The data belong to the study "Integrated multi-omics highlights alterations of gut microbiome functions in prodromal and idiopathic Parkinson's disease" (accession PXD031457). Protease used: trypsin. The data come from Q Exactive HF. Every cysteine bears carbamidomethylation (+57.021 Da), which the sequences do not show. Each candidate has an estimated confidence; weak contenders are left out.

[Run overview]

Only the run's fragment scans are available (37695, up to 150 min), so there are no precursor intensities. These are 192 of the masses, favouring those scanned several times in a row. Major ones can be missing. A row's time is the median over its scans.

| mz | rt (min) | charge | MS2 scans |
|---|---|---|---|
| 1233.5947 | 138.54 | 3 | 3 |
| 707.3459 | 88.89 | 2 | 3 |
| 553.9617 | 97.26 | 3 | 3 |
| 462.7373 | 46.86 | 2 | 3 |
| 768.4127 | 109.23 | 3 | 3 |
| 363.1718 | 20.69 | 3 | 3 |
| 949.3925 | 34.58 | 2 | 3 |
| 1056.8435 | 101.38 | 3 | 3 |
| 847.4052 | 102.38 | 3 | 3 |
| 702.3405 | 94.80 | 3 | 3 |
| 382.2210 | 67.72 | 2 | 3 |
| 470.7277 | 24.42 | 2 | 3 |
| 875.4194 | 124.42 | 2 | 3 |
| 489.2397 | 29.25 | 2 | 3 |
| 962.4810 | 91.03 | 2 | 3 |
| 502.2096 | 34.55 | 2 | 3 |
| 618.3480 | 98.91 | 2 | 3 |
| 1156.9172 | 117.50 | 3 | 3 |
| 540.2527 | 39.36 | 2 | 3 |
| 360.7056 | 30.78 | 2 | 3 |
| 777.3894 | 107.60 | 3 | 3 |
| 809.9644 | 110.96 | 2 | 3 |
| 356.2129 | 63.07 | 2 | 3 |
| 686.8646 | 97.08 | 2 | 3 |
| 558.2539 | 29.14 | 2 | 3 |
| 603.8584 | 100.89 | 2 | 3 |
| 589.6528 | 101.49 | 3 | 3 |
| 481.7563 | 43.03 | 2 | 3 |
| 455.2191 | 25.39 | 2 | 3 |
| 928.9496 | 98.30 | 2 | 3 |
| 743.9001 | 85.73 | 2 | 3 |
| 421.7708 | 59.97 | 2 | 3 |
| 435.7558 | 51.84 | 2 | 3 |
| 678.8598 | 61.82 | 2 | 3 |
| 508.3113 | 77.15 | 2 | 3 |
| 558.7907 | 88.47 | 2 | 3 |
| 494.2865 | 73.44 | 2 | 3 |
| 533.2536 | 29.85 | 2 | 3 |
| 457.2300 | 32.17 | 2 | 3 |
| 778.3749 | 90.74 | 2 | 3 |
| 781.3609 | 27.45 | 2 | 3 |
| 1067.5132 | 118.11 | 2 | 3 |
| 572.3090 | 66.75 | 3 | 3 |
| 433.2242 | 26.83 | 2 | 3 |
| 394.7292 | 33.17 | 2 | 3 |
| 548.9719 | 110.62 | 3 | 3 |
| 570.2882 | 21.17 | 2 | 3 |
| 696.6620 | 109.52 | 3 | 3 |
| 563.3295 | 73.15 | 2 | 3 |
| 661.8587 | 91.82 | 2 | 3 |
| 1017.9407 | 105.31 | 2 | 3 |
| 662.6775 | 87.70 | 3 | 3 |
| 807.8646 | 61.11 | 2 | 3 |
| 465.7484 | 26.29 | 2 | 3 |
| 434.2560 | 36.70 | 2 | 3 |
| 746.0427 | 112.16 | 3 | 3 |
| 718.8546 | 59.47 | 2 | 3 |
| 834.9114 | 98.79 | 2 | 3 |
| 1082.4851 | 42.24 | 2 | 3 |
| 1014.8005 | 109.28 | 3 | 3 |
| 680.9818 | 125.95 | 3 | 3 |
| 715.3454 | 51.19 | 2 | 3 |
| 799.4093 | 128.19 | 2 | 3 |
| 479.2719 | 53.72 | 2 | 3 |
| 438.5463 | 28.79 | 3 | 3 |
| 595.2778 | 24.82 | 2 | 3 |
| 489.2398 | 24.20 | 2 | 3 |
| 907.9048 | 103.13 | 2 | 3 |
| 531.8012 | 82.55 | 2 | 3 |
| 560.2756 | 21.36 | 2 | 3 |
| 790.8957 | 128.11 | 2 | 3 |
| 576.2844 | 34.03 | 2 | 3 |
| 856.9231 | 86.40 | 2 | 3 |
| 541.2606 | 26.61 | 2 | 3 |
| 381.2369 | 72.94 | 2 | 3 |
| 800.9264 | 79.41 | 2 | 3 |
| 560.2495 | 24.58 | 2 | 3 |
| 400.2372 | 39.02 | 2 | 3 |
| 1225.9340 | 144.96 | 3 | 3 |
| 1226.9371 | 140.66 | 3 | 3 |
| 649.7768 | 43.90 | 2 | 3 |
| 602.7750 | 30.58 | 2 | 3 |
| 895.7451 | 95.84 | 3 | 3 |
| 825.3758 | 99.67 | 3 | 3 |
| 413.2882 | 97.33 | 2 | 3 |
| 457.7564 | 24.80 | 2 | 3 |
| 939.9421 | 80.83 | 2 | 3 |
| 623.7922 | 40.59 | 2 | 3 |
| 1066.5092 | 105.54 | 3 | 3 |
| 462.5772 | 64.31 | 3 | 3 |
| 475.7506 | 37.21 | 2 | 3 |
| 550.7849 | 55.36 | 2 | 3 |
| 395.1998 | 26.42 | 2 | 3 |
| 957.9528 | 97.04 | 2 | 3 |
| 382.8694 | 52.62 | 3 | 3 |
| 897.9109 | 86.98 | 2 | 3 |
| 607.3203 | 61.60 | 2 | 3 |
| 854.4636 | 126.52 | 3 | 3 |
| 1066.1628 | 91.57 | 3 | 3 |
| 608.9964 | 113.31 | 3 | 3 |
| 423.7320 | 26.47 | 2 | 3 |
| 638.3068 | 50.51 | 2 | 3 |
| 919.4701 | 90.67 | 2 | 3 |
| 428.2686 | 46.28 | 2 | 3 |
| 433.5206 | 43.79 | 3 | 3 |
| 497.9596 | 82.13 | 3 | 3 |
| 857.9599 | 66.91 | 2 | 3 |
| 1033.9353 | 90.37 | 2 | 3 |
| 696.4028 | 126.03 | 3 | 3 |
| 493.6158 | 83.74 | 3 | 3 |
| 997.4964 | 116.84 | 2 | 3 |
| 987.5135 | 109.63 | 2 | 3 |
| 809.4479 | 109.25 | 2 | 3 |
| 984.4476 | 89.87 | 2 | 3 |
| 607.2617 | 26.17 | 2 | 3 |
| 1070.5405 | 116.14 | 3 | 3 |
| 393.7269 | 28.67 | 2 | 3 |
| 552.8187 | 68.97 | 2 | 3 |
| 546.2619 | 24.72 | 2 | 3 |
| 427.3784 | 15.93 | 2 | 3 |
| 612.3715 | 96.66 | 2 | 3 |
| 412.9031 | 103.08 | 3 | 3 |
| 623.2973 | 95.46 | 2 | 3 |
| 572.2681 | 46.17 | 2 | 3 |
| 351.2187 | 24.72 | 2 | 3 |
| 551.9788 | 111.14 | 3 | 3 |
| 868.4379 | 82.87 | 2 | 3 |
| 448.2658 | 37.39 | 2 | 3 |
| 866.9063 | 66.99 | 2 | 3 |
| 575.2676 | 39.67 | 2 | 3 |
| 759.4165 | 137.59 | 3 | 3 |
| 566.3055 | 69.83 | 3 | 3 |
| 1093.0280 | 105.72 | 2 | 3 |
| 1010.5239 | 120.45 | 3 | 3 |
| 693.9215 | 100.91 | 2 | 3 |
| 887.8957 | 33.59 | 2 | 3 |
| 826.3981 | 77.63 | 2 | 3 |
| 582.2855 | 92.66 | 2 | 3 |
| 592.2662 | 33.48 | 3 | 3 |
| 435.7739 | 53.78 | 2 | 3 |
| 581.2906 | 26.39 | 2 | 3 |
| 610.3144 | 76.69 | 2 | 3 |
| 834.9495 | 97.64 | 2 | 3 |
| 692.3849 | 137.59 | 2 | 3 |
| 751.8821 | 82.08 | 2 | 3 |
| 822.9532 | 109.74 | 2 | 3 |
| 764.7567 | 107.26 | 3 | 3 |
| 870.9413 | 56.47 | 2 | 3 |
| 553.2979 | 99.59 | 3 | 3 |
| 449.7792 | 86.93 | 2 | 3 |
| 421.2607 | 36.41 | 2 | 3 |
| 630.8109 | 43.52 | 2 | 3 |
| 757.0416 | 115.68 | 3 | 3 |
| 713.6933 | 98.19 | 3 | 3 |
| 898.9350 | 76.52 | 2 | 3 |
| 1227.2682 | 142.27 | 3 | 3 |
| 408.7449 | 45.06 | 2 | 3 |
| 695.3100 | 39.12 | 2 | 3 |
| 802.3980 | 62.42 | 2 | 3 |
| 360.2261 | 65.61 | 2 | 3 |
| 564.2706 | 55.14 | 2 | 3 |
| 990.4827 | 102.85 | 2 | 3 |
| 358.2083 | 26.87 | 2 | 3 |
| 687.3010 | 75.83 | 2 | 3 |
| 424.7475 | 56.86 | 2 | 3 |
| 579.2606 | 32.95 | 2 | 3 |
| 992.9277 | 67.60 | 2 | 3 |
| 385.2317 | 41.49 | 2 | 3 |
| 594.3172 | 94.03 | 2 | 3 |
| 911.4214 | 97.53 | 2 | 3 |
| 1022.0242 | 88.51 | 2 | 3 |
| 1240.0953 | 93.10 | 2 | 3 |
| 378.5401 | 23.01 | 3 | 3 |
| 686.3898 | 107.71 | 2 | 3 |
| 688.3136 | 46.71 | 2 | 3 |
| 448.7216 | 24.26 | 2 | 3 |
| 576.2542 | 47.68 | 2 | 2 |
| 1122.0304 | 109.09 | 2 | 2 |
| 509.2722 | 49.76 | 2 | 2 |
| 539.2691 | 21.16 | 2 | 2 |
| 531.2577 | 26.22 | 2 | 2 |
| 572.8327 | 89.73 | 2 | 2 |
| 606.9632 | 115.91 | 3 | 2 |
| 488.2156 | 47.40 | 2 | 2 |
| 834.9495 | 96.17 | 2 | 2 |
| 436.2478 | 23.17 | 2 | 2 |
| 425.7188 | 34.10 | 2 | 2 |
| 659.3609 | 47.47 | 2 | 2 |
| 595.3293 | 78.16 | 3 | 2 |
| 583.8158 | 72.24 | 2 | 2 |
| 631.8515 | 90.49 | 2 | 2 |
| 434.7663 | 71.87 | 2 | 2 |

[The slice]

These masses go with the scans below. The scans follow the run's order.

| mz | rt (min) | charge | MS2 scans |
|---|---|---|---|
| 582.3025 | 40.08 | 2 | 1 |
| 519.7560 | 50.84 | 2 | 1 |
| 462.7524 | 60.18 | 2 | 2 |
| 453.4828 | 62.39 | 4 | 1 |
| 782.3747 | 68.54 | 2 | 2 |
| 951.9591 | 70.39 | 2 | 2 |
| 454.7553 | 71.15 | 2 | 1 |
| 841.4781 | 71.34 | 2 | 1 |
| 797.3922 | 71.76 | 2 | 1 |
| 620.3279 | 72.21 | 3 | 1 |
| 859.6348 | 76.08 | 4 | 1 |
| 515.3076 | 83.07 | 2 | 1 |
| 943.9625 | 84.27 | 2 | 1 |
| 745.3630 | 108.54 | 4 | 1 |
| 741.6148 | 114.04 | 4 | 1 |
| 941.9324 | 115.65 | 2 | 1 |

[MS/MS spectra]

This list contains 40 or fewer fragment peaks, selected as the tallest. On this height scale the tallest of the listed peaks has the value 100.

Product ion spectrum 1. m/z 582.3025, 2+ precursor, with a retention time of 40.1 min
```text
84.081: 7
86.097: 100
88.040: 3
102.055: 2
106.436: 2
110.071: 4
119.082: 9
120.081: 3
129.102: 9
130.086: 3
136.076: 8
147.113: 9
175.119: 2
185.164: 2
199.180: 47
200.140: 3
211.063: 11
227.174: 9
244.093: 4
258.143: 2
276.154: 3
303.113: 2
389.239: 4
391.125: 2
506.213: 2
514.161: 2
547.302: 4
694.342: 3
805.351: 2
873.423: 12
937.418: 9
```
Peptide candidates:
1. IINEM[Oxidation]SAIEK	almost certain, 99%
Explained peaks:
y1+ 147.113
y2+ 276.154
y3+ 389.239
y5+ 547.302
y6+ 694.342
y8+ 937.418
b2+ 227.174
y1-H2O+ 129.102
y1-NH3+ 130.086
y2-H2O+ 258.143
y8-CH4SO+ 873.423
a2+ 199.180
internal NE 244.093
internal NEM[Oxidation] 391.125
imm(K-NH3) 84.081
imm(L/I) 86.097
imm(E) 102.055

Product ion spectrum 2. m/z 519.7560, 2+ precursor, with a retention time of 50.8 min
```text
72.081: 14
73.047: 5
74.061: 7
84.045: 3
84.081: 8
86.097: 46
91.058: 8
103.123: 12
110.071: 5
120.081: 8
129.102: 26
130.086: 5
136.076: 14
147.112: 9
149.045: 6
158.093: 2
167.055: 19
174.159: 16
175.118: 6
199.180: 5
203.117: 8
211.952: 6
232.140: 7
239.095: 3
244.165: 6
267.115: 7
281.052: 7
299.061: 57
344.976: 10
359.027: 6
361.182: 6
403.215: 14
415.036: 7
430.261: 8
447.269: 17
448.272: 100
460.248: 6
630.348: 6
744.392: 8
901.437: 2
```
Peptide candidates:
1. M[Oxidation]FNGLVEGR	almost certain, 99%
Explained peaks:
y1+ 175.118
y2+ 232.140
y3+ 361.182
y4+ 460.248
y6+ 630.348
y7+ 744.392
y1-NH3+ 158.093
a2+ 267.115
imm(V) 72.081
imm(E-H2O) 84.045
imm(L/I) 86.097
imm(F) 120.081

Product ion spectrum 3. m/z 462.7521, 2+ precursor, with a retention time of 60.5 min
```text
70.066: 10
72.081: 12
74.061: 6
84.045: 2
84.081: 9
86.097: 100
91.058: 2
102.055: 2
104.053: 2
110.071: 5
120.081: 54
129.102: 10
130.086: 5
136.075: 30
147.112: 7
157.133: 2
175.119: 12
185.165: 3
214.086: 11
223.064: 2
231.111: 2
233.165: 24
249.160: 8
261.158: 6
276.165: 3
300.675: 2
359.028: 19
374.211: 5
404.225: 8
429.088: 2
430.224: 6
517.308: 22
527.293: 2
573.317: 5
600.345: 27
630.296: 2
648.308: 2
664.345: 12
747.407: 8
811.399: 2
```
Peptide candidates:
1. LFM[Oxidation]LQTR	almost certain, 99%
Explained peaks:
y1+ 175.119
y2+ 276.165
y3+ 404.225
y4+ 517.308
y5+ 664.345
y6+ 811.399
b2+ 261.158
y5-CH4SO+ 600.345
a2+ 233.165
imm(T) 74.061
imm(Q-NH3) 84.045
imm(L/I) 86.097
imm(M) 104.053
imm(F) 120.081

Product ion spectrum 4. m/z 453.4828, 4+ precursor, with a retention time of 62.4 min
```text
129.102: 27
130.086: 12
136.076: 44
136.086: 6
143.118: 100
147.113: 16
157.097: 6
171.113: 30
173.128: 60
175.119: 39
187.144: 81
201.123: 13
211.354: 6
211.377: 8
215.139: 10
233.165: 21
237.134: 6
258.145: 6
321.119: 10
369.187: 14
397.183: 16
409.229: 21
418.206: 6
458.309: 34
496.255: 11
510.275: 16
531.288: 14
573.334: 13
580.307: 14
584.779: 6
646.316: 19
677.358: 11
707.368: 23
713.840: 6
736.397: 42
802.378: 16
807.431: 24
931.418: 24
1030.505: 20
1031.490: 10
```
Peptide candidates:
1. GITISTAHVEYETPHR	almost certain, 99%
Explained peaks:
y1+ 175.119
y3+ 409.229
y4+ 510.275
y6+ 802.378
y7+ 931.418
y8+ 1030.505
y12++ 713.840
b2+ 171.113
b6+ 573.334
b10-H2O++ 496.255
a2+ 143.118
internal STAH 397.183
imm(Y) 136.076

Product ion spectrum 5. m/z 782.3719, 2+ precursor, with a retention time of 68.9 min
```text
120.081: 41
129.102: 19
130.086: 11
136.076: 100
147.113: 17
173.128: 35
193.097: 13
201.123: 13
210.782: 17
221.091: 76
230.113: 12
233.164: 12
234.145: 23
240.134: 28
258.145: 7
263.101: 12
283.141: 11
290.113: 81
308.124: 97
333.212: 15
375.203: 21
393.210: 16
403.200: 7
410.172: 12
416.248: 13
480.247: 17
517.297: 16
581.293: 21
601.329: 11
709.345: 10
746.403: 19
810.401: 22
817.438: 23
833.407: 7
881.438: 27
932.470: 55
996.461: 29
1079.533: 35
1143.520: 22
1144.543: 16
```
Peptide candidates:
1. YGSLFDATQTM[Oxidation]VSK	almost certain, 99%
Explained peaks:
y1+ 147.113
y2+ 234.145
y3+ 333.212
y4+ 480.247
y5+ 581.293
y6+ 709.345
y7+ 810.401
y8+ 881.438
y9+ 996.461
y10+ 1143.520
b2+ 221.091
b3+ 308.124
y1-H2O+ 129.102
y1-NH3+ 130.086
y4-CH4SO+ 416.248
y5-CH4SO+ 517.297
y7-CH4SO+ 746.403
y8-CH4SO+ 817.438
y9-CH4SO+ 932.470
y10-CH4SO+ 1079.533
b3-H2O+ 290.113
b4-H2O+ 403.200
a2+ 193.097
internal SL-CO 173.128
internal SL 201.123
internal TQ 230.113
internal GSL-H2O 240.134
internal GSL 258.145
internal FD 263.101
imm(F) 120.081
imm(Y) 136.076

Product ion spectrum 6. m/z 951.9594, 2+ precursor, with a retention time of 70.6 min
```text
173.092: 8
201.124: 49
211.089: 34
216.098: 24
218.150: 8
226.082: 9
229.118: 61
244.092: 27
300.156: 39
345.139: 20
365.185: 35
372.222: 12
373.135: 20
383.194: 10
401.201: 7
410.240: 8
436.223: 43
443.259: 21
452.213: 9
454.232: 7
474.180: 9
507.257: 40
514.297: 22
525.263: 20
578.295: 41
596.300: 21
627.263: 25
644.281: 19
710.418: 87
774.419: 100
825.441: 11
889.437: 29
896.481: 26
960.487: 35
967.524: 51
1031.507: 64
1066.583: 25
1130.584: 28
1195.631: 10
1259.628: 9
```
Peptide candidates:
1. DLATNEEVAADPVAAAM[Oxidation]AK	almost certain, 99%
Explained peaks:
y2+ 218.150
y3+ 365.185
y4+ 436.223
y5+ 507.257
y6+ 578.295
y8+ 774.419
y9+ 889.437
y10+ 960.487
y11+ 1031.507
y12+ 1130.584
y13+ 1259.628
b2+ 229.118
b3+ 300.156
b4+ 401.201
b6+ 644.281
y4-CH4SO+ 372.222
y5-CH4SO+ 443.259
y6-CH4SO+ 514.297
y8-CH4SO+ 710.418
y9-CH4SO+ 825.441
y10-CH4SO+ 896.481
y11-CH4SO+ 967.524
y12-CH4SO+ 1066.583
y13-CH4SO+ 1195.631
b4-H2O+ 383.194
b6-NH3+ 627.263
a2+ 201.124
internal AT 173.092
internal TN 216.098
internal NE-H2O 226.082
internal NE 244.092
internal TNE 345.139
internal NEE 373.135
internal PVAAA 410.240
internal TNEE 474.180

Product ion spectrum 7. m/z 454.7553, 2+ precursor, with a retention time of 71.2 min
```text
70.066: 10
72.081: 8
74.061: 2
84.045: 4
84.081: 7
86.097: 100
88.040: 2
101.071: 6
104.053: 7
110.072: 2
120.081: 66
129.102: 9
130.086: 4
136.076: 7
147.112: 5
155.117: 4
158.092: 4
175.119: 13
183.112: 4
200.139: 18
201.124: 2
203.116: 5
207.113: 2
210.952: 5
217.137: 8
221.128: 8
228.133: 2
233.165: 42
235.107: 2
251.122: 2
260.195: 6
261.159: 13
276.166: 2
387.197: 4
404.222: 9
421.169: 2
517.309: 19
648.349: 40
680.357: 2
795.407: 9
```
Relative to scan 3, this peptide measures about 15.99 Da lighter. Recurring here: that scan's b2+, y1+, y2+, y3+ and y4+. Moved by the same mass: that scan's y5+ to 648.349.
Peptide candidates:
1. LFMLQTR	almost certain, 99%
Explained peaks:
y1+ 175.119
y2+ 276.166
y3+ 404.222
y4+ 517.309
y5+ 648.349
b2+ 261.159
y1-NH3+ 158.092
y3-NH3+ 387.197
a2+ 233.165
imm(T) 74.061
imm(Q-NH3) 84.045
imm(L/I) 86.097
imm(Q) 101.071
imm(M) 104.053
imm(F) 120.081

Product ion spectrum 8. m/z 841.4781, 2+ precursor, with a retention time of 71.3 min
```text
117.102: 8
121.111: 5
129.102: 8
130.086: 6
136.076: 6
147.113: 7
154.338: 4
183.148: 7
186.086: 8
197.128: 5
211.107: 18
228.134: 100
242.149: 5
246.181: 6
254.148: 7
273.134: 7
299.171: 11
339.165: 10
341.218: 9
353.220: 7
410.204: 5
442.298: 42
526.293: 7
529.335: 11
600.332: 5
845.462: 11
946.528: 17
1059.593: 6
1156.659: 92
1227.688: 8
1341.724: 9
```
Peptide candidates:
1. VQLNAPLTSQTSPVVK	almost certain, 99%
Explained peaks:
y1+ 147.113
y2+ 246.181
y4+ 442.298
y5+ 529.335
y8+ 845.462
y9+ 946.528
y10+ 1059.593
y11+ 1156.659
y12+ 1227.688
y13+ 1341.724
b2+ 228.134
b3+ 341.218
b5+ 526.293
y1-H2O+ 129.102
y1-NH3+ 130.086
b2-NH3+ 211.107
internal NA 186.086
internal PV 197.128
internal QL 242.149
internal LNA 299.171

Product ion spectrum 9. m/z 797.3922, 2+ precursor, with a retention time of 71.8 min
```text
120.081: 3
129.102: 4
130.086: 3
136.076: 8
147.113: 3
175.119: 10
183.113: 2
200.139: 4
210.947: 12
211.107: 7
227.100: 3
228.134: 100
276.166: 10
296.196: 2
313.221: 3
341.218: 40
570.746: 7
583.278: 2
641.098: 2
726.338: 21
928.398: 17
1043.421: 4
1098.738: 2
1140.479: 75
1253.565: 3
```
Peptide candidates:
1. LNIIPDSDGTYETR	almost certain, 99%
Explained peaks:
y1+ 175.119
y2+ 276.166
y6+ 726.338
y8+ 928.398
y9+ 1043.421
y10+ 1140.479
y10++ 570.746
y11+ 1253.565
b2+ 228.134
b3+ 341.218
b2-NH3+ 211.107
a2+ 200.139
a3+ 313.221
imm(Y) 136.076

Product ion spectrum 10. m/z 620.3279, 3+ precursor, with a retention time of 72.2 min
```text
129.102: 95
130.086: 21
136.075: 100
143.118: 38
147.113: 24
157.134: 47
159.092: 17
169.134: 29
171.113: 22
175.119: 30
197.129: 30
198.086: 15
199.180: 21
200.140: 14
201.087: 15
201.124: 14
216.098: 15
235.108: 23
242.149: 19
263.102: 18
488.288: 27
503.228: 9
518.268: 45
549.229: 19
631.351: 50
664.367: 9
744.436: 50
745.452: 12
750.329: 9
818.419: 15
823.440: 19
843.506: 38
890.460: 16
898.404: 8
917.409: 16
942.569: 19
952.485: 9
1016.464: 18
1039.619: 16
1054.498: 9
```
Peptide candidates:
1. AVAEMKDGDVVLLQNTR	almost certain, 99%
Explained peaks:
y1+ 175.119
y4+ 518.268
y5+ 631.351
y6+ 744.436
y7+ 843.506
y8+ 942.569
b2+ 171.113
b3+ 242.149
b9+ 917.409
b10+ 1016.464
a2+ 143.118

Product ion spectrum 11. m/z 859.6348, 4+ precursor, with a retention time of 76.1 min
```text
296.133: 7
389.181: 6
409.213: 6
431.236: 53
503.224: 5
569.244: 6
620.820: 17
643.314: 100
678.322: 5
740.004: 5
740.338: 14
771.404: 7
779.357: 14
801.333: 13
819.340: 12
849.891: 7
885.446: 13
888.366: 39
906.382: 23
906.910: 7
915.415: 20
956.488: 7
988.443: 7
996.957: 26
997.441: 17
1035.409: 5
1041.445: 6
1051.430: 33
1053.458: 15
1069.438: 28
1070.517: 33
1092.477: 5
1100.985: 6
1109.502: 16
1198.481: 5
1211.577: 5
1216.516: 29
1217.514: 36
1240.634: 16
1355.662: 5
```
Peptide candidates:
1. ASHLCSYSYFPQYNGTSDDGINANKPDGQAR selected as M+2	almost certain, 99%
Explained peaks:
y4+ 431.236
y6+ 643.314
y7+ 771.404
y8+ 885.446
y9+ 956.488
y10+ 1070.517
y12+ 1240.634
y12++ 620.820
y13+ 1355.662
y13++ 678.322
y15++ 779.357
y18++ 915.415
y19++ 996.957
y21++ 1109.502
y21+++ 740.004
y29+++ 1092.477
b3+ 296.133
b4+ 409.213
b5+ 569.244
b7+ 819.340
b8+ 906.382
b9+ 1069.438
b10+ 1216.516
b15++ 888.366
y17-NH3++ 849.891
y18-NH3++ 906.910
y19-NH3++ 988.443
y21-NH3++ 1100.985
b7-H2O+ 801.333
b9-H2O+ 1051.430
b10-H2O+ 1198.481
a9+ 1041.445
internal PQY 389.181
internal PQYN 503.224
y21+++ iso1 740.338
b10+ iso1 1217.514

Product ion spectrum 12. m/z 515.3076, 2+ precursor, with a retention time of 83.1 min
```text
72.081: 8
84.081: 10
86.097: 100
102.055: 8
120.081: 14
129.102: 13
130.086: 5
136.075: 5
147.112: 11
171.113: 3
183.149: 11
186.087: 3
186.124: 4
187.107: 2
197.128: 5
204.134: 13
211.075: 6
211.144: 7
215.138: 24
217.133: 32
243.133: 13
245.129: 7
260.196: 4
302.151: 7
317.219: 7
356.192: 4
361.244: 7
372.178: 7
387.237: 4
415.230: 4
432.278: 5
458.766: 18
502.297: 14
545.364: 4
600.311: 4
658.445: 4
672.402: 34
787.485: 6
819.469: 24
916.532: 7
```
Peptide candidates:
1. IPFGIGQIGK	about even, 50%
2. LPFGIGQIGK	about even, 50%
These differ only by I and L, which have the same mass.
Explained peaks under the best match:
y1+ 147.112
y2+ 204.134
y3+ 317.219
y5+ 502.297
y7+ 672.402
y8+ 819.469
y9+ 916.532
y9++ 458.766
b2+ 211.144
b4+ 415.230
y1-H2O+ 129.102
y1-NH3+ 130.086
y2-H2O+ 186.124
y2-NH3+ 187.107
a2+ 183.149
a4+ 387.237
internal GI 171.113
internal GQ 186.087
internal PF-CO 217.133
internal PF 245.129
internal PFG 302.151
internal GIGQ 356.192
internal PFGIGQ 600.311
imm(K-NH3) 84.081
imm(L/I) 86.097
imm(F) 120.081

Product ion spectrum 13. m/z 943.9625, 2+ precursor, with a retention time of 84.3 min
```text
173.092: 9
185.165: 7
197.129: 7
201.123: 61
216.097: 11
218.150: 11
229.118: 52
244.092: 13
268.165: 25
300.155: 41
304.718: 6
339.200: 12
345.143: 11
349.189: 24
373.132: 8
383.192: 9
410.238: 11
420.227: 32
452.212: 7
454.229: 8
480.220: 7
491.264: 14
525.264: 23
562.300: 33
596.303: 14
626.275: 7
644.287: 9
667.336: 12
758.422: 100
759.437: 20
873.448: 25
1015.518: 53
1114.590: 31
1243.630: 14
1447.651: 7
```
Compared with scan 6, the neutral mass is about 15.99 Da lighter. Shared peaks include scan 6's b2+, b3+, b6+ and y2+. Moved by the same mass: that scan's y3+ to 349.189, y4+ to 420.227, y5+ to 491.264, y6+ to 562.300, y8+ to 758.422.
Peptide candidates:
1. DLATNEEVAADPVAAAMAK	almost certain, 99%
Explained peaks:
y2+ 218.150
y3+ 349.189
y4+ 420.227
y5+ 491.264
y6+ 562.300
y8+ 758.422
y9+ 873.448
y11+ 1015.518
y12+ 1114.590
y13+ 1243.630
b2+ 229.118
b3+ 300.155
b6+ 644.287
b4-H2O+ 383.192
b6-H2O+ 626.275
a2+ 201.123
internal AT 173.092
internal PV 197.129
internal TN 216.097
internal NE 244.092
internal PVA 268.165
internal PVAA 339.200
internal NEE 373.132
internal PVAAA 410.238

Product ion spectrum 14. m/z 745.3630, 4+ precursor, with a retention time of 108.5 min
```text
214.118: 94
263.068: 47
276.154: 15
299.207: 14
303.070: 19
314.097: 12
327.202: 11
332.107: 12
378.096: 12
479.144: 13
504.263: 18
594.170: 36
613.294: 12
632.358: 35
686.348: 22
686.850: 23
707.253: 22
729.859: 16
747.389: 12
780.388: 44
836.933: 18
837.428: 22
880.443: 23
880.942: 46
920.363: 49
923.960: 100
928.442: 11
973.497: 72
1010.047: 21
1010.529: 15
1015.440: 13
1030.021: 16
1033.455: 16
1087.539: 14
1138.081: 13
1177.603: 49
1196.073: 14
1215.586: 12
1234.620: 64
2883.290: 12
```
Peptide candidates:
1. GGVLDM[Oxidation]DTDIVSSITSHGPGYLDKDLEK	almost certain, 99%
Explained peaks:
y2+ 276.154
y4+ 504.263
y5+ 632.358
y6+ 747.389
y10+ 1177.603
y11+ 1234.620
y12++ 686.348
y13++ 729.859
y14++ 780.388
y15++ 836.933
y16++ 880.443
y17++ 923.960
y18++ 973.497
y19++ 1030.021
y20++ 1087.539
y21++ 1138.081
b3+ 214.118
b4+ 327.202
b9+ 920.363
b10+ 1033.455
b10-H2O+ 1015.440
a4+ 299.207
internal DM[Oxidation] 263.068
internal DTD-H2O 314.097
internal DTD 332.107
internal DM[Oxidation]D 378.096
internal DM[Oxidation]DT 479.144
y12++ iso1 686.850
y15++ iso1 837.428
y16++ iso1 880.942

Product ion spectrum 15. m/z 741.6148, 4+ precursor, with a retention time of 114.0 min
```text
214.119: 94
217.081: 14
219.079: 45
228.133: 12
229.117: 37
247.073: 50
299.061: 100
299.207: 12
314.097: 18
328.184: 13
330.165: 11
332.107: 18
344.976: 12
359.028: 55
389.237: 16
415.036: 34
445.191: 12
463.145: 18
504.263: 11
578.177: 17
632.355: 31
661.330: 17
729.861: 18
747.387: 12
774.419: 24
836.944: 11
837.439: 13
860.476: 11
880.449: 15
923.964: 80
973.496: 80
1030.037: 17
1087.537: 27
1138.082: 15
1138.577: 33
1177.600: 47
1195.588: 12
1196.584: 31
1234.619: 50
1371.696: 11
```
Peptide candidates:
1. GGVLDMDTDIVSSITSHGPGYLDKDLEK selected as M+1	almost certain, 99%
Explained peaks:
y3+ 389.237
y4+ 504.263
y5+ 632.355
y6+ 747.387
y7+ 860.476
y10+ 1177.600
y11+ 1234.619
y12+ 1371.696
y13++ 729.861
y15++ 836.944
y16++ 880.449
y17++ 923.964
y18++ 973.496
y19++ 1030.037
y20++ 1087.537
y21++ 1138.082
y22++ 1195.588
b3+ 214.119
internal DT 217.081
internal DM-CO 219.079
internal LD 229.117
internal DM 247.073
internal DTD-H2O 314.097
internal VLD 328.184
internal TDI 330.165
internal DTD 332.107
internal DTDI 445.191
internal DMDT 463.145
y15++ iso1 837.439
y21++ iso1 1138.577

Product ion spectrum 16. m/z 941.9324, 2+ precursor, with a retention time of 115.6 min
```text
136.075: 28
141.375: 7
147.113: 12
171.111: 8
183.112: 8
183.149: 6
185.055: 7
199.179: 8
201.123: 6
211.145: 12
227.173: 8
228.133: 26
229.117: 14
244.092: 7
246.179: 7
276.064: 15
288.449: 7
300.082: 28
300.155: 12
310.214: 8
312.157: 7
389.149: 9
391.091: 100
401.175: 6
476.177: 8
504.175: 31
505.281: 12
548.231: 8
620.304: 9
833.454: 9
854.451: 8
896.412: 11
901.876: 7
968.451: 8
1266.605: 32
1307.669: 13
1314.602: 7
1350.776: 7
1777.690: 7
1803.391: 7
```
Peptide candidates:
1. DCDLIVEAAFEDMQVK	almost certain, 99%
Explained peaks:
y1+ 147.113
y2+ 246.179
y4+ 505.281
y5+ 620.304
y7+ 896.412
y11+ 1266.605
b2+ 276.064
b3+ 391.091
b4+ 504.175
a4+ 476.177
internal DL-CO 201.123
internal QV 228.133
internal DL 229.117
internal VEA 300.155
internal CDL 389.149

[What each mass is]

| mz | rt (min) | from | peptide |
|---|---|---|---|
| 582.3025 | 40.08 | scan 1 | IINEM[Oxidation]SAIEK |
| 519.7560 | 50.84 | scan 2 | M[Oxidation]FNGLVEGR |
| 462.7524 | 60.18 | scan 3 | LFM[Oxidation]LQTR |
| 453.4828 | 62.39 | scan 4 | GITISTAHVEYETPHR |
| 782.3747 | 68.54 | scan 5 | YGSLFDATQTM[Oxidation]VSK |
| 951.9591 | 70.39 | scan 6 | DLATNEEVAADPVAAAM[Oxidation]AK |
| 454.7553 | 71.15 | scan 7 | LFMLQTR |
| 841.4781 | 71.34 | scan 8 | VQLNAPLTSQTSPVVK |
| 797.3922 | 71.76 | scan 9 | LNIIPDSDGTYETR |
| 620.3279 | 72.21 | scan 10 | AVAEMKDGDVVLLQNTR |
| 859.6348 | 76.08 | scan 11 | ASHLCSYSYFPQYNGTSDDGINANKPDGQAR selected as M+2 |
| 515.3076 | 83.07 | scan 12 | IPFGIGQIGK (I or L uncertain) |
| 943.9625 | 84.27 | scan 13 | DLATNEEVAADPVAAAMAK |
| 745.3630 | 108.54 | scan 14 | GGVLDM[Oxidation]DTDIVSSITSHGPGYLDKDLEK |
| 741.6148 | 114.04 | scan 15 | GGVLDMDTDIVSSITSHGPGYLDKDLEK selected as M+1 |
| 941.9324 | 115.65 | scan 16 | DCDLIVEAAFEDMQVK |